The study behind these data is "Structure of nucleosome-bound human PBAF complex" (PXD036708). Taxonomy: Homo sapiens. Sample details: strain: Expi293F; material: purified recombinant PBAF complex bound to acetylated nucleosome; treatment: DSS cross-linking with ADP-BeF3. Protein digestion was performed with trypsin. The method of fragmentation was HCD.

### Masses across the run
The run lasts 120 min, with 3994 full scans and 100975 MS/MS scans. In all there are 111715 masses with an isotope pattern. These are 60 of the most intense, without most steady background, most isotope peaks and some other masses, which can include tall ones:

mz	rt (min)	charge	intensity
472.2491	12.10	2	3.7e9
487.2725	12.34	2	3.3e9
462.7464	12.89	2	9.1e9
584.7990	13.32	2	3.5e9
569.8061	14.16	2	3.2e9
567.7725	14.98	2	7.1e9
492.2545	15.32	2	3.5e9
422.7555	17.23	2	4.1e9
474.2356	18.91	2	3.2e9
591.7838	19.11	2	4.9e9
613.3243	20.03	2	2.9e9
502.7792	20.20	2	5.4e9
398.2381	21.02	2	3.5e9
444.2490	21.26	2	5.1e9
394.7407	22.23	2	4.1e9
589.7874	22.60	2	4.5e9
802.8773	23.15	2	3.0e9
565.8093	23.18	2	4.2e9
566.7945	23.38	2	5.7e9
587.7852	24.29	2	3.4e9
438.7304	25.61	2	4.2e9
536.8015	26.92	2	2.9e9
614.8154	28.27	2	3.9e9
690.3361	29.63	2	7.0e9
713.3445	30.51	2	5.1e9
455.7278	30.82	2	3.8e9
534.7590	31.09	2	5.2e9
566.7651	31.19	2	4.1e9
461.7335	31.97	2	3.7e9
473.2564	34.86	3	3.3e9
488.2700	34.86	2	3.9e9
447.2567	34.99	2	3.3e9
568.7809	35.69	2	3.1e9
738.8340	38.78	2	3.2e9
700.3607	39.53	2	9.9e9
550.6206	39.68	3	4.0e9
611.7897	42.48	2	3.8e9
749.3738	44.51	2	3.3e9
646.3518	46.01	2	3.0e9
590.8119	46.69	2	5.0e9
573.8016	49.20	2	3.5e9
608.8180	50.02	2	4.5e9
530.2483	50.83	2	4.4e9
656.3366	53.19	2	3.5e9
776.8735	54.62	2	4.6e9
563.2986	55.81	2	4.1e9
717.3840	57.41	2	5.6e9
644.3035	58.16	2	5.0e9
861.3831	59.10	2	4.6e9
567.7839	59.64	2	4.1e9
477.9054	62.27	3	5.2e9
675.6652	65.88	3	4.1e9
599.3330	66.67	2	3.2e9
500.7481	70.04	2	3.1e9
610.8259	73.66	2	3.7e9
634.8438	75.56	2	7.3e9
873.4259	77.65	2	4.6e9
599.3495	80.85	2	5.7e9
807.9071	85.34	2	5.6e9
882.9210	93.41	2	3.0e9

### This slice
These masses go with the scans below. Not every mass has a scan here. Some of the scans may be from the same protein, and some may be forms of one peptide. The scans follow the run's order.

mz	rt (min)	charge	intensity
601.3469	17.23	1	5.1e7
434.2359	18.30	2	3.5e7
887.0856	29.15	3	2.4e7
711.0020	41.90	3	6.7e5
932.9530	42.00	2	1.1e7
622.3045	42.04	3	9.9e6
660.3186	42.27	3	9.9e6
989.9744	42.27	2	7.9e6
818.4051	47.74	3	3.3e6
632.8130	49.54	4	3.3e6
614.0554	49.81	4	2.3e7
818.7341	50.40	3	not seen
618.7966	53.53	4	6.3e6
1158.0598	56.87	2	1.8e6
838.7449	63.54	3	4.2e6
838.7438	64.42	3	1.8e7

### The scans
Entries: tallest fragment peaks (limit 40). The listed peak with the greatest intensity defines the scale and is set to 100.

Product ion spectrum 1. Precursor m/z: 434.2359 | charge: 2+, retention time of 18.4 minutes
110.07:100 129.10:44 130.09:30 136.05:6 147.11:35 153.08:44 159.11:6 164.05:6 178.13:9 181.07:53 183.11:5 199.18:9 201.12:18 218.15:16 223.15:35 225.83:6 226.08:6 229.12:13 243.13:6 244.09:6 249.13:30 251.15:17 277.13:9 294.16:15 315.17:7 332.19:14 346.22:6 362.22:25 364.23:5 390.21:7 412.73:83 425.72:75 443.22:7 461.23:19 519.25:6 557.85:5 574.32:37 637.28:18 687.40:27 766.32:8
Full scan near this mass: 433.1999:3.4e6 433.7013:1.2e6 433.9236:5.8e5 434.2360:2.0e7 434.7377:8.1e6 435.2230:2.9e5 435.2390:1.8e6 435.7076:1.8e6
Leading candidate: [Carbamyl]-HIIENAK (90%)
Protein: SWI/SNF-related matrix-associated actin-dependent regulator of chromatin subfamily A member 4 (SMARCA4, P51532) (or a close relative)
Annotated peaks:
110.07 100 immonium H
129.10 44 y1-H2O
130.09 30 y1-NH3
136.05 6 unassigned
147.11 35 y1
153.08 44 a1
159.11 6 unassigned
164.05 6 unassigned
178.13 9 unassigned
181.07 53 b1
183.11 5 unassigned
199.18 9 unassigned
201.12 18 y2-NH3
218.15 16 y2
223.15 35 unassigned
225.83 6 unassigned
226.08 6 int(EN-H2O)
229.12 13 unassigned
243.13 6 int(IE)
244.09 6 int(EN)
249.13 30 unassigned
251.15 17 unassigned
277.13 9 unassigned
294.16 15 b2
315.17 7 y3-NH3
332.19 14 y3
346.22 6 unassigned
362.22 25 unassigned
364.23 5 unassigned
390.21 7 unassigned
412.73 83 unassigned
425.72 75 parent-NH3²⁺
443.22 7 y4-H2O
461.23 19 y4
519.25 6 unassigned
557.85 5 unassigned
574.32 37 y5
637.28 18 unassigned
687.40 27 y6
766.32 8 unassigned

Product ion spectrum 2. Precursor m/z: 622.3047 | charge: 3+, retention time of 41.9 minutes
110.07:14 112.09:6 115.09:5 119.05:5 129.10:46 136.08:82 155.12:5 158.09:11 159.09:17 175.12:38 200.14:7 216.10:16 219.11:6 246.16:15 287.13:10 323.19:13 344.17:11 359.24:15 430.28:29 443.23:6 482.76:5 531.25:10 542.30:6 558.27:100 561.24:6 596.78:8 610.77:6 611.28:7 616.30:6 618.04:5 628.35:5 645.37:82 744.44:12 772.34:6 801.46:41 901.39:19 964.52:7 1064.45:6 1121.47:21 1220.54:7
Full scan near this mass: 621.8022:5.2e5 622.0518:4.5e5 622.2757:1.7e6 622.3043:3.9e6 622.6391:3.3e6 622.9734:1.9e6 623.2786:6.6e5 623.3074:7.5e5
Leading candidate: AKQDVDDEYGVSQALAR (98%)
Protein: SWI/SNF-related matrix-associated actin-dependent regulator of chromatin subfamily A member 4 (SMARCA4, P51532)
Annotated peaks:
110.07 14 unassigned
112.09 6 immonium R-NH3
115.09 5 unassigned
119.05 5 unassigned
129.10 46 unassigned
136.08 82 immonium Y
155.12 5 unassigned
158.09 11 y1-NH3
159.09 17 unassigned
175.12 38 y1
200.14 7 b2
216.10 16 int(SQ)
219.11 6 unassigned
246.16 15 y2
287.13 10 int(SQA)
323.19 13 y6²⁺
344.17 11 unassigned
359.24 15 y3
430.28 29 y4
443.23 6 b4
482.76 5 y9²⁺
531.25 10 unassigned
542.30 6 b5
558.27 100 unassigned
561.24 6 b10²⁺
596.78 8 unassigned
610.77 6 b11²⁺
611.28 7 b11²⁺ 13C
616.30 6 parent-H2O³⁺
618.04 5 unassigned
628.35 5 y6-NH3
645.37 82 y6
744.44 12 y7
772.34 6 b7
801.46 41 y8
901.39 19 b8
964.52 7 y9
1064.45 6 b9
1121.47 21 b10
1220.54 7 b11

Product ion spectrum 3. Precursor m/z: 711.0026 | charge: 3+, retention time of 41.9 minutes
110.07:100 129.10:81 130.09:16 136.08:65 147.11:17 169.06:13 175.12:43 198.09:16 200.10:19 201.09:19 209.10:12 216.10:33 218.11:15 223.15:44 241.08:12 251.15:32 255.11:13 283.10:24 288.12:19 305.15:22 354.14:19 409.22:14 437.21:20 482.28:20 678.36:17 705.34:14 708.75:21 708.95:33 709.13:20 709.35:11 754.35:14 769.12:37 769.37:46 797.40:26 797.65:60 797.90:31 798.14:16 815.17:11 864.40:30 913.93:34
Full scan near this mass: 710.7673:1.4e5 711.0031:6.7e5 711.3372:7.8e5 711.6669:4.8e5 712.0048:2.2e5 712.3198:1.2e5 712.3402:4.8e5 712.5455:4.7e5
Leading candidate: HIIENAKQDVDDEYGVSQA (90%)
Protein: SWI/SNF-related matrix-associated actin-dependent regulator of chromatin subfamily A member 4 (SMARCA4, P51532)
Annotated peaks:
110.07 100 immonium H
129.10 81 unassigned
130.09 16 unassigned
136.08 65 immonium Y
147.11 17 unassigned
169.06 13 unassigned
175.12 43 unassigned
198.09 16 unassigned
200.10 19 y2-H2O
201.09 19 y2-NH3
209.10 12 unassigned
216.10 33 unassigned
218.11 15 y2
223.15 44 a2
241.08 12 unassigned
251.15 32 b2
255.11 13 unassigned
283.10 24 unassigned
288.12 19 y3-NH3
305.15 22 y3
354.14 19 unassigned
409.22 14 unassigned
437.21 20 unassigned
482.28 20 unassigned
678.36 17 b6
705.34 14 unassigned
708.75 21 unassigned
708.95 33 unassigned
709.13 20 unassigned
709.35 11 unassigned
754.35 14 b13²⁺
769.12 37 unassigned
769.37 46 unassigned
797.40 26 unassigned
797.65 60 unassigned
797.90 31 unassigned
798.14 16 unassigned
815.17 11 unassigned
864.40 30 b15²⁺
913.93 34 b16²⁺

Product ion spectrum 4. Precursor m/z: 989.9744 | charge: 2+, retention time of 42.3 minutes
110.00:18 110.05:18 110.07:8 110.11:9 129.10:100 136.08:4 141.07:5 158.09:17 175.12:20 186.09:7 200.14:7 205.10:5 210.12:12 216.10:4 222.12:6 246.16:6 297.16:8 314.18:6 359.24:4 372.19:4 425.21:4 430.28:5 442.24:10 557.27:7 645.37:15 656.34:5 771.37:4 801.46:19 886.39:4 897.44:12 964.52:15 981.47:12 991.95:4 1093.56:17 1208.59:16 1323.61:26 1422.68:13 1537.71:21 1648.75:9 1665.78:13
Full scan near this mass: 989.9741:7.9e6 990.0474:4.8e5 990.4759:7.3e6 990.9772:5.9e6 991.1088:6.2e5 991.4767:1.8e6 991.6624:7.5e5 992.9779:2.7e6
Relative to scan 2, this peptide measures about 114.04 Da heavier. The peaks in common include scan 2's y1, y2, y3, y4, y6, y8 and y9. Moved by the same mass: that scan's b2 to 314.18 (b3 here), b4 to 557.27 (b5 here), b5 to 656.34 (b6 here), b7 to 886.39 (b8 here).
Leading candidate: NAKQDVDDEYGVSQALAR (99%)
Protein: SWI/SNF-related matrix-associated actin-dependent regulator of chromatin subfamily A member 4 (SMARCA4, P51532)
Annotated peaks:
110.00 18 unassigned
110.05 18 unassigned
110.07 8 unassigned
110.11 9 unassigned
129.10 100 unassigned
136.08 4 immonium Y
141.07 5 unassigned
158.09 17 a2
175.12 20 y1
186.09 7 b2
200.14 7 int(AK)
205.10 5 unassigned
210.12 12 unassigned
216.10 4 int(SQ)
222.12 6 unassigned
246.16 6 y2
297.16 8 b3-NH3
314.18 6 b3
359.24 4 y3
372.19 4 int(KQD)
425.21 4 b4-NH3
430.28 5 y4
442.24 10 b4
557.27 7 b5
645.37 15 y6
656.34 5 b6
771.37 4 b7
801.46 19 y8
886.39 4 b8
897.44 12 y16²⁺
964.52 15 y9
981.47 12 parent-NH3²⁺
991.95 4 unassigned
1093.56 17 y10
1208.59 16 y11
1323.61 26 y12
1422.68 13 y13
1537.71 21 y14
1648.75 9 y15-NH3
1665.78 13 y15

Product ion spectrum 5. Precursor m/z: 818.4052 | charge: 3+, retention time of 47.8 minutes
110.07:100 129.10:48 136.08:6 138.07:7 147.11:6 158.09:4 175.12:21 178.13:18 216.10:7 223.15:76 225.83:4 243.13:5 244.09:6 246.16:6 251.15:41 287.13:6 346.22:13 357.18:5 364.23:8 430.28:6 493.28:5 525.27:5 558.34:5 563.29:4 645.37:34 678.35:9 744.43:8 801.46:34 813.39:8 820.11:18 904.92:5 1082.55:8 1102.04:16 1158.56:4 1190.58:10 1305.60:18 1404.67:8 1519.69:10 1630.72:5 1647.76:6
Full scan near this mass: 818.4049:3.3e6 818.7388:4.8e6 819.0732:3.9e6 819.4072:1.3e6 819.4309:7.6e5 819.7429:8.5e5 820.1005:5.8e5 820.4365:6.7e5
Relative to scan 4, the neutral mass is about 474.26 Da heavier. The peaks in common include scan 4's y1, y2, y4, y6 and y8.
Leading candidate: HIIENAKQDVDD[Dehydrated]EYGVSQALAR (55%); HIIENAKQDVDDE[Dehydrated]YGVSQALAR (30%); HIIENAKQDVD[Dehydrated]DEYGVSQALAR (5%)
Protein: SWI/SNF-related matrix-associated actin-dependent regulator of chromatin subfamily A member 4 (SMARCA4, P51532)
Annotated peaks, taking the likeliest candidate:
110.07 100 immonium H
129.10 48 unassigned
136.08 6 immonium Y
138.07 7 unassigned
147.11 6 unassigned
158.09 4 y1-NH3
175.12 21 y1
178.13 18 unassigned
216.10 7 int(SQ)
223.15 76 a2
225.83 4 unassigned
243.13 5 int(IE)
244.09 6 int(EN)
246.16 6 y2
251.15 41 b2
287.13 6 int(SQA)
346.22 13 b3-H2O
357.18 5 int(IEN)
364.23 8 b3
430.28 6 y4
493.28 5 b4
525.27 5 b9²⁺
558.34 5 y5
563.29 4 unassigned
645.37 34 y6
678.35 9 b6
744.43 8 y7
801.46 34 y8
813.39 8 unassigned
820.11 18 unassigned
904.92 5 b16²⁺
1082.55 8 unassigned
1102.04 16 y20²⁺
1158.56 4 y21²⁺
1190.58 10 y11
1305.60 18 y12
1404.67 8 y13
1519.69 10 y14
1630.72 5 y15-NH3
1647.76 6 y15

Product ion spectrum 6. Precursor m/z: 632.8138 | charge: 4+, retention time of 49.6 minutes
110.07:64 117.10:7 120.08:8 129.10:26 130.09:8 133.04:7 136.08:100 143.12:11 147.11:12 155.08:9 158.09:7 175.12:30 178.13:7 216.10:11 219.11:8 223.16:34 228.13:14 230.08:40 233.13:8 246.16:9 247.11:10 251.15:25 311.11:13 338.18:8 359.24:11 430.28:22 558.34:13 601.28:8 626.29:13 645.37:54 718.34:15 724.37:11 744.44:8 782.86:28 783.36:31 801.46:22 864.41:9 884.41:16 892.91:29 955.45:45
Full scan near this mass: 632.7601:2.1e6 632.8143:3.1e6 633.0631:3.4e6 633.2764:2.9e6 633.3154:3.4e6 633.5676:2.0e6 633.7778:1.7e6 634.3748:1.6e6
Leading candidate: HIIENAK[Carbamidomethyl]QDVDDEYGVSQALAR (40%); HIIE[Carbamidomethyl]NAKQDVDDEYGVSQALAR (5%); HIIENAKQDVDD[Carbamidomethyl]EYGVSQALAR (5%); HIIENAKQDVD[Carbamidomethyl]DEYGVSQALAR (5%)
Protein: SWI/SNF-related matrix-associated actin-dependent regulator of chromatin subfamily A member 4 (SMARCA4, P51532), if the peptide is right
Annotated peaks, taking the likeliest candidate:
110.07 64 immonium H
117.10 7 unassigned
120.08 8 unassigned
129.10 26 unassigned
130.09 8 unassigned
133.04 7 unassigned
136.08 100 immonium Y
143.12 11 unassigned
147.11 12 unassigned
155.08 9 unassigned
158.09 7 y1-NH3
175.12 30 y1
178.13 7 unassigned
216.10 11 int(SQ)
219.11 8 unassigned
223.16 34 a2
228.13 14 unassigned
230.08 40 unassigned
233.13 8 unassigned
246.16 9 y2
247.11 10 unassigned
251.15 25 b2
311.11 13 unassigned
338.18 8 unassigned
359.24 11 y3
430.28 22 y4
558.34 13 y5
601.28 8 unassigned
626.29 13 unassigned
645.37 54 y6
718.34 15 b12²⁺
724.37 11 unassigned
744.44 8 y7
782.86 28 b13²⁺
783.36 31 b13²⁺ 13C
801.46 22 y8
864.41 9 unassigned
884.41 16 unassigned
892.91 29 b15²⁺
955.45 45 unassigned

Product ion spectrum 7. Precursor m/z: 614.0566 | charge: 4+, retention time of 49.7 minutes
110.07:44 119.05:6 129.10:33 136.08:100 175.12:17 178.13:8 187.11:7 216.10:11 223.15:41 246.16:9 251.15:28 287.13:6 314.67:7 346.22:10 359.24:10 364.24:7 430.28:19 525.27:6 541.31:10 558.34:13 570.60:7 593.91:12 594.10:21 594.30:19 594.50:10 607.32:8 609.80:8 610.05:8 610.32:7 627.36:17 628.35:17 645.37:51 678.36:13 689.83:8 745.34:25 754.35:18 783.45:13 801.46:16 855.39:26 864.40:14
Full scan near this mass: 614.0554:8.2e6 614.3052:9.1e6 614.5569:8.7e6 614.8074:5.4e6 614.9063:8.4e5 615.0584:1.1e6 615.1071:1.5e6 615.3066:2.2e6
Leading candidate: not identified

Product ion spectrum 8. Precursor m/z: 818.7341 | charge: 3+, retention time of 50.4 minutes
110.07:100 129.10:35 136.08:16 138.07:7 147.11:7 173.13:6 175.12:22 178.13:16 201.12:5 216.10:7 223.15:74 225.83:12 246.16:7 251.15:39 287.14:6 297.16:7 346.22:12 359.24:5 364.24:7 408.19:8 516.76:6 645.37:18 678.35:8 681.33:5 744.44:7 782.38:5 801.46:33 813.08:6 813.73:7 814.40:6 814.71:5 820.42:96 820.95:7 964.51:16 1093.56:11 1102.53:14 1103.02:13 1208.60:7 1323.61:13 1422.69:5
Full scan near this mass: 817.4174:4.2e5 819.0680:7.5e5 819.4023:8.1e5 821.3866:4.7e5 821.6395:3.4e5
Against scan 4, this peptide measures about 475.25 Da heavier. The peaks in common include scan 4's y3, y6, y8, y9, y10, y11, y12 and y13.
Leading candidate: HIIENAKQ[Ammonia-loss]DVDDEYGVSQALAR (60%); HIIEN[Ammonia-loss]AKQDVDDEYGVSQALAR (10%)
Protein: SWI/SNF-related matrix-associated actin-dependent regulator of chromatin subfamily A member 4 (SMARCA4, P51532), if the peptide is right
Annotated peaks, taking the likeliest candidate:
110.07 100 immonium H
129.10 35 unassigned
136.08 16 immonium Y
138.07 7 unassigned
147.11 7 unassigned
173.13 6 unassigned
175.12 22 y1
178.13 16 unassigned
201.12 5 unassigned
216.10 7 int(SQ)
223.15 74 a2
225.83 12 unassigned
246.16 7 y2
251.15 39 b2
287.14 6 int(SQA)
297.16 7 unassigned
346.22 12 b3-H2O
359.24 5 y3
364.24 7 b3
408.19 8 unassigned
516.76 6 b9²⁺
645.37 18 y6
678.35 8 b6
681.33 5 b12²⁺
744.44 7 y7
782.38 5 unassigned
801.46 33 y8
813.08 6 unassigned
813.73 7 unassigned
814.40 6 unassigned
814.71 5 unassigned
820.42 96 unassigned
820.95 7 unassigned
964.51 16 y9
1093.56 11 y10
1102.53 14 y20²⁺
1103.02 13 unassigned
1208.60 7 y11
1323.61 13 y12
1422.69 5 y13

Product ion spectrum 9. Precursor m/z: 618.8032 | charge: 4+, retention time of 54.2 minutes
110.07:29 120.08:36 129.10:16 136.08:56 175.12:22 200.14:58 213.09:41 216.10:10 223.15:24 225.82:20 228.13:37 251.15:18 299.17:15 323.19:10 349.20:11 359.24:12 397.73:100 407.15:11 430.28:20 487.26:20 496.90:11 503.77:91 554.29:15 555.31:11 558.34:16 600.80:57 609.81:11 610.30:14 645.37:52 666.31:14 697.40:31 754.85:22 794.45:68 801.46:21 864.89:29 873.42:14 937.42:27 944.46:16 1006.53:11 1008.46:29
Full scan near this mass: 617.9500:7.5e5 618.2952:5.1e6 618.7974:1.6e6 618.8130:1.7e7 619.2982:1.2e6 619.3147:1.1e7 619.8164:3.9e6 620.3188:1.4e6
Against scan 4, this peptide measures about 493.25 Da heavier. Recurring here: that scan's y1, y3, y4, y6 and y8.
Leading candidate: HIIEN[Deamidated]AKQDVDDEYGVSQALAR (65%); HIIENAKQ[Deamidated]DVDDEYGVSQALAR (10%)
Protein: SWI/SNF-related matrix-associated actin-dependent regulator of chromatin subfamily A member 4 (SMARCA4, P51532), if the peptide is right
Annotated peaks, taking the likeliest candidate:
110.07 29 immonium H
120.08 36 unassigned
129.10 16 unassigned
136.08 56 immonium Y
175.12 22 y1
200.14 58 unassigned
213.09 41 unassigned
216.10 10 unassigned
223.15 24 a2
225.82 20 unassigned
228.13 37 unassigned
251.15 18 b2
299.17 15 unassigned
323.19 10 y6²⁺
349.20 11 unassigned
359.24 12 y3
397.73 100 unassigned
407.15 11 unassigned
430.28 20 y4
487.26 20 unassigned
496.90 11 unassigned
503.77 91 unassigned
554.29 15 unassigned
555.31 11 unassigned
558.34 16 y5
600.80 57 unassigned
609.81 11 unassigned
610.30 14 unassigned
645.37 52 y6
666.31 14 unassigned
697.40 31 unassigned
754.85 22 b13²⁺
794.45 68 unassigned
801.46 21 y8
864.89 29 b15²⁺
873.42 14 unassigned
937.42 27 unassigned
944.46 16 unassigned
1006.53 11 unassigned
1008.46 29 unassigned

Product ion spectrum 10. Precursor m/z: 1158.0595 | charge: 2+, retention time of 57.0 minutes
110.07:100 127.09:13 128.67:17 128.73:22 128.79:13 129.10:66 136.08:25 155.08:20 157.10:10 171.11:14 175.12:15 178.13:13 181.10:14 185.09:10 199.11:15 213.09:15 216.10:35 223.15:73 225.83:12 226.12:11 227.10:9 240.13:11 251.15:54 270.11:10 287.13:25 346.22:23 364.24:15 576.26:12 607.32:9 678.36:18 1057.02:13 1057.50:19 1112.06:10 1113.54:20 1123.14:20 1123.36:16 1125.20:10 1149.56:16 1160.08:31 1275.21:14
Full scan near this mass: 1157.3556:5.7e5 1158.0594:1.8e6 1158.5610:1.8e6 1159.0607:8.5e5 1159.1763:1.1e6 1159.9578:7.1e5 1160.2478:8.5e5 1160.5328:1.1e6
Leading candidate: HIIENAKQDVDDEYGVSQALA (85%)
Protein: SWI/SNF-related matrix-associated actin-dependent regulator of chromatin subfamily A member 4 (SMARCA4, P51532)
Annotated peaks:
110.07 100 immonium H
127.09 13 unassigned
128.67 17 unassigned
128.73 22 unassigned
128.79 13 unassigned
129.10 66 int(GV-CO)
136.08 25 immonium Y
155.08 20 unassigned
157.10 10 int(GV)
171.11 14 unassigned
175.12 15 unassigned
178.13 13 unassigned
181.10 14 unassigned
185.09 10 unassigned
199.11 15 unassigned
213.09 15 unassigned
216.10 35 int(SQ)
223.15 73 a2
225.83 12 unassigned
226.12 11 unassigned
227.10 9 unassigned
240.13 11 unassigned
251.15 54 b2
270.11 10 unassigned
287.13 25 int(SQA)
346.22 23 b3-H2O
364.24 15 b3
576.26 12 unassigned
607.32 9 b5
678.36 18 b6
1057.02 13 unassigned
1057.50 19 unassigned
1112.06 10 unassigned
1113.54 20 b20²⁺
1123.14 20 unassigned
1123.36 16 unassigned
1125.20 10 unassigned
1149.56 16 parent-NH3²⁺
1160.08 31 unassigned
1275.21 14 unassigned

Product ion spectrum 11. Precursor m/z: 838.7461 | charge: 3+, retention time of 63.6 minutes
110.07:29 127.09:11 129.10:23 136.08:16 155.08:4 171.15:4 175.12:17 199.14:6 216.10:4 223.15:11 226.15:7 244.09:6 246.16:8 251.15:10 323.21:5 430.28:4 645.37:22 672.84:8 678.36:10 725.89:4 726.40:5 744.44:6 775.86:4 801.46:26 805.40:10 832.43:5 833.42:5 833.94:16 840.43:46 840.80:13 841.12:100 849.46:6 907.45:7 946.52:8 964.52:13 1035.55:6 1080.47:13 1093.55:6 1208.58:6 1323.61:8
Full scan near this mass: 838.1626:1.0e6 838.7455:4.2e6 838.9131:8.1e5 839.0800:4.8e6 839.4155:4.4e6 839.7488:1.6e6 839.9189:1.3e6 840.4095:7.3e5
Relative to scan 4, this peptide measures about 535.28 Da heavier. The peaks in common include that scan's y2, y4, y6, y8, y9, y10, y11 and y12. Moved by the same mass: scan 4's b3 to 849.46 (b7 here).
Leading candidate: HIIENAK[Carbamyl]QDVDDEYGVSQALAR (90%)
Protein: SWI/SNF-related matrix-associated actin-dependent regulator of chromatin subfamily A member 4 (SMARCA4, P51532)
Annotated peaks:
110.07 29 immonium H
127.09 11 unassigned
129.10 23 unassigned
136.08 16 immonium Y
155.08 4 unassigned
171.15 4 unassigned
175.12 17 y1
199.14 6 unassigned
216.10 4 int(SQ)
223.15 11 a2
226.15 7 unassigned
244.09 6 int(EN)
246.16 8 y2
251.15 10 b2
323.21 5 unassigned
430.28 4 y4
645.37 22 y6
672.84 8 unassigned
678.36 10 b6
725.89 4 unassigned
726.40 5 unassigned
744.44 6 y7
775.86 4 b13²⁺
801.46 26 y8
805.40 10 unassigned
832.43 5 b7-NH3
833.42 5 unassigned
833.94 16 unassigned
840.43 46 unassigned
840.80 13 unassigned
841.12 100 unassigned
849.46 6 b7
907.45 7 unassigned
946.52 8 y9-H2O
964.52 13 y9
1035.55 6 unassigned
1080.47 13 unassigned
1093.55 6 y10
1208.58 6 y11
1323.61 8 y12

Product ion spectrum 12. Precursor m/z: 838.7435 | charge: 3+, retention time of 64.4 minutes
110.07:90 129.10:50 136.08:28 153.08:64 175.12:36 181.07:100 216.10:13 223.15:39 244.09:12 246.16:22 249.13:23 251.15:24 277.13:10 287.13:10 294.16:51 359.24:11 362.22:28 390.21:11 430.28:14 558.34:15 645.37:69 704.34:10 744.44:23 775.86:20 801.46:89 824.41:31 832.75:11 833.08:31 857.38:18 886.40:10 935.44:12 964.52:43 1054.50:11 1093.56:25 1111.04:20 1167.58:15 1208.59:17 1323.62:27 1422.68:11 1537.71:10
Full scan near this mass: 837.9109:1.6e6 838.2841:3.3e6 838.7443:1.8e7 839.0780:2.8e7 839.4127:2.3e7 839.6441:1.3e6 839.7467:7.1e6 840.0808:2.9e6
The same precursor as scan 11. A modification may sit on another residue here, which would move the fragments between the two sites. Recurring here: scan 11's y4, y6, y7, y8, y9, y10, y11 and y12.
Leading candidate: [Carbamyl]-HIIENAKQDVDDEYGVSQALAR (70%)
Protein: SWI/SNF-related matrix-associated actin-dependent regulator of chromatin subfamily A member 4 (SMARCA4, P51532), if the peptide is right
Annotated peaks:
110.07 90 immonium H
129.10 50 unassigned
136.08 28 immonium Y
153.08 64 a1
175.12 36 y1
181.07 100 b1
216.10 13 int(SQ)
223.15 39 unassigned
244.09 12 int(EN)
246.16 22 y2
249.13 23 unassigned
251.15 24 unassigned
277.13 10 unassigned
287.13 10 int(SQA)
294.16 51 b2
359.24 11 y3
362.22 28 unassigned
390.21 11 unassigned
430.28 14 y4
558.34 15 y5
645.37 69 y6
704.34 10 b6-NH3
744.44 23 y7
775.86 20 b13²⁺
801.46 89 y8
824.41 31 unassigned
832.75 11 parent-H2O³⁺
833.08 31 parent-NH3³⁺
857.38 18 unassigned
886.40 10 unassigned
935.44 12 b16²⁺
964.52 43 y9
1054.50 11 y19²⁺
1093.56 25 y10
1111.04 20 y20²⁺
1167.58 15 y21²⁺
1208.59 17 y11
1323.62 27 y12
1422.68 11 y13
1537.71 10 y14

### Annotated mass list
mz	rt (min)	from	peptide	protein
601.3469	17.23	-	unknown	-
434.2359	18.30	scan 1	[Carbamyl]-HIIENAK	SMARCA4 (or a close relative)
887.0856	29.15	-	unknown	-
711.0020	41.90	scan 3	HIIENAKQDVDDEYGVSQA	SMARCA4
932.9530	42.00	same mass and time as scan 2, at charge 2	AKQDVDDEYGVSQALAR	SMARCA4
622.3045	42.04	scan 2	AKQDVDDEYGVSQALAR	SMARCA4
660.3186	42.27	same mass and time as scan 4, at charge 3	NAKQDVDDEYGVSQALAR	SMARCA4
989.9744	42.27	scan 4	NAKQDVDDEYGVSQALAR	SMARCA4
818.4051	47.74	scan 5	HIIENAKQDVDD[Dehydrated]EYGVSQALAR (site uncertain)	SMARCA4
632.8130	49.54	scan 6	HIIENAK[Carbamidomethyl]QDVDDEYGVSQALAR (only a guess)	SMARCA4, if the peptide is right
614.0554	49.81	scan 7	unknown	-
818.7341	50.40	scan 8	HIIENAKQ[Ammonia-loss]DVDDEYGVSQALAR (uncertain)	SMARCA4, if the peptide is right
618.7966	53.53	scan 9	HIIEN[Deamidated]AKQDVDDEYGVSQALAR (uncertain)	SMARCA4, if the peptide is right
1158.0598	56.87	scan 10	HIIENAKQDVDDEYGVSQALA	SMARCA4
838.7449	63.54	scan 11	HIIENAK[Carbamyl]QDVDDEYGVSQALAR	SMARCA4
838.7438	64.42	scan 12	[Carbamyl]-HIIENAKQDVDDEYGVSQALAR (uncertain)	SMARCA4, if the peptide is right

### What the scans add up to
- Scans 1, 2, 3, 4, 5, 10 and 11: 6 peptides of SWI/SNF-related matrix-associated actin-dependent regulator of chromatin subfamily A member 4 (SMARCA4, P51532). These scans cover residues 705-726 of its 1647 residues. 1 of the peptides could also come from a close relative. Scans 6, 8, 9 and 12 may belong here too.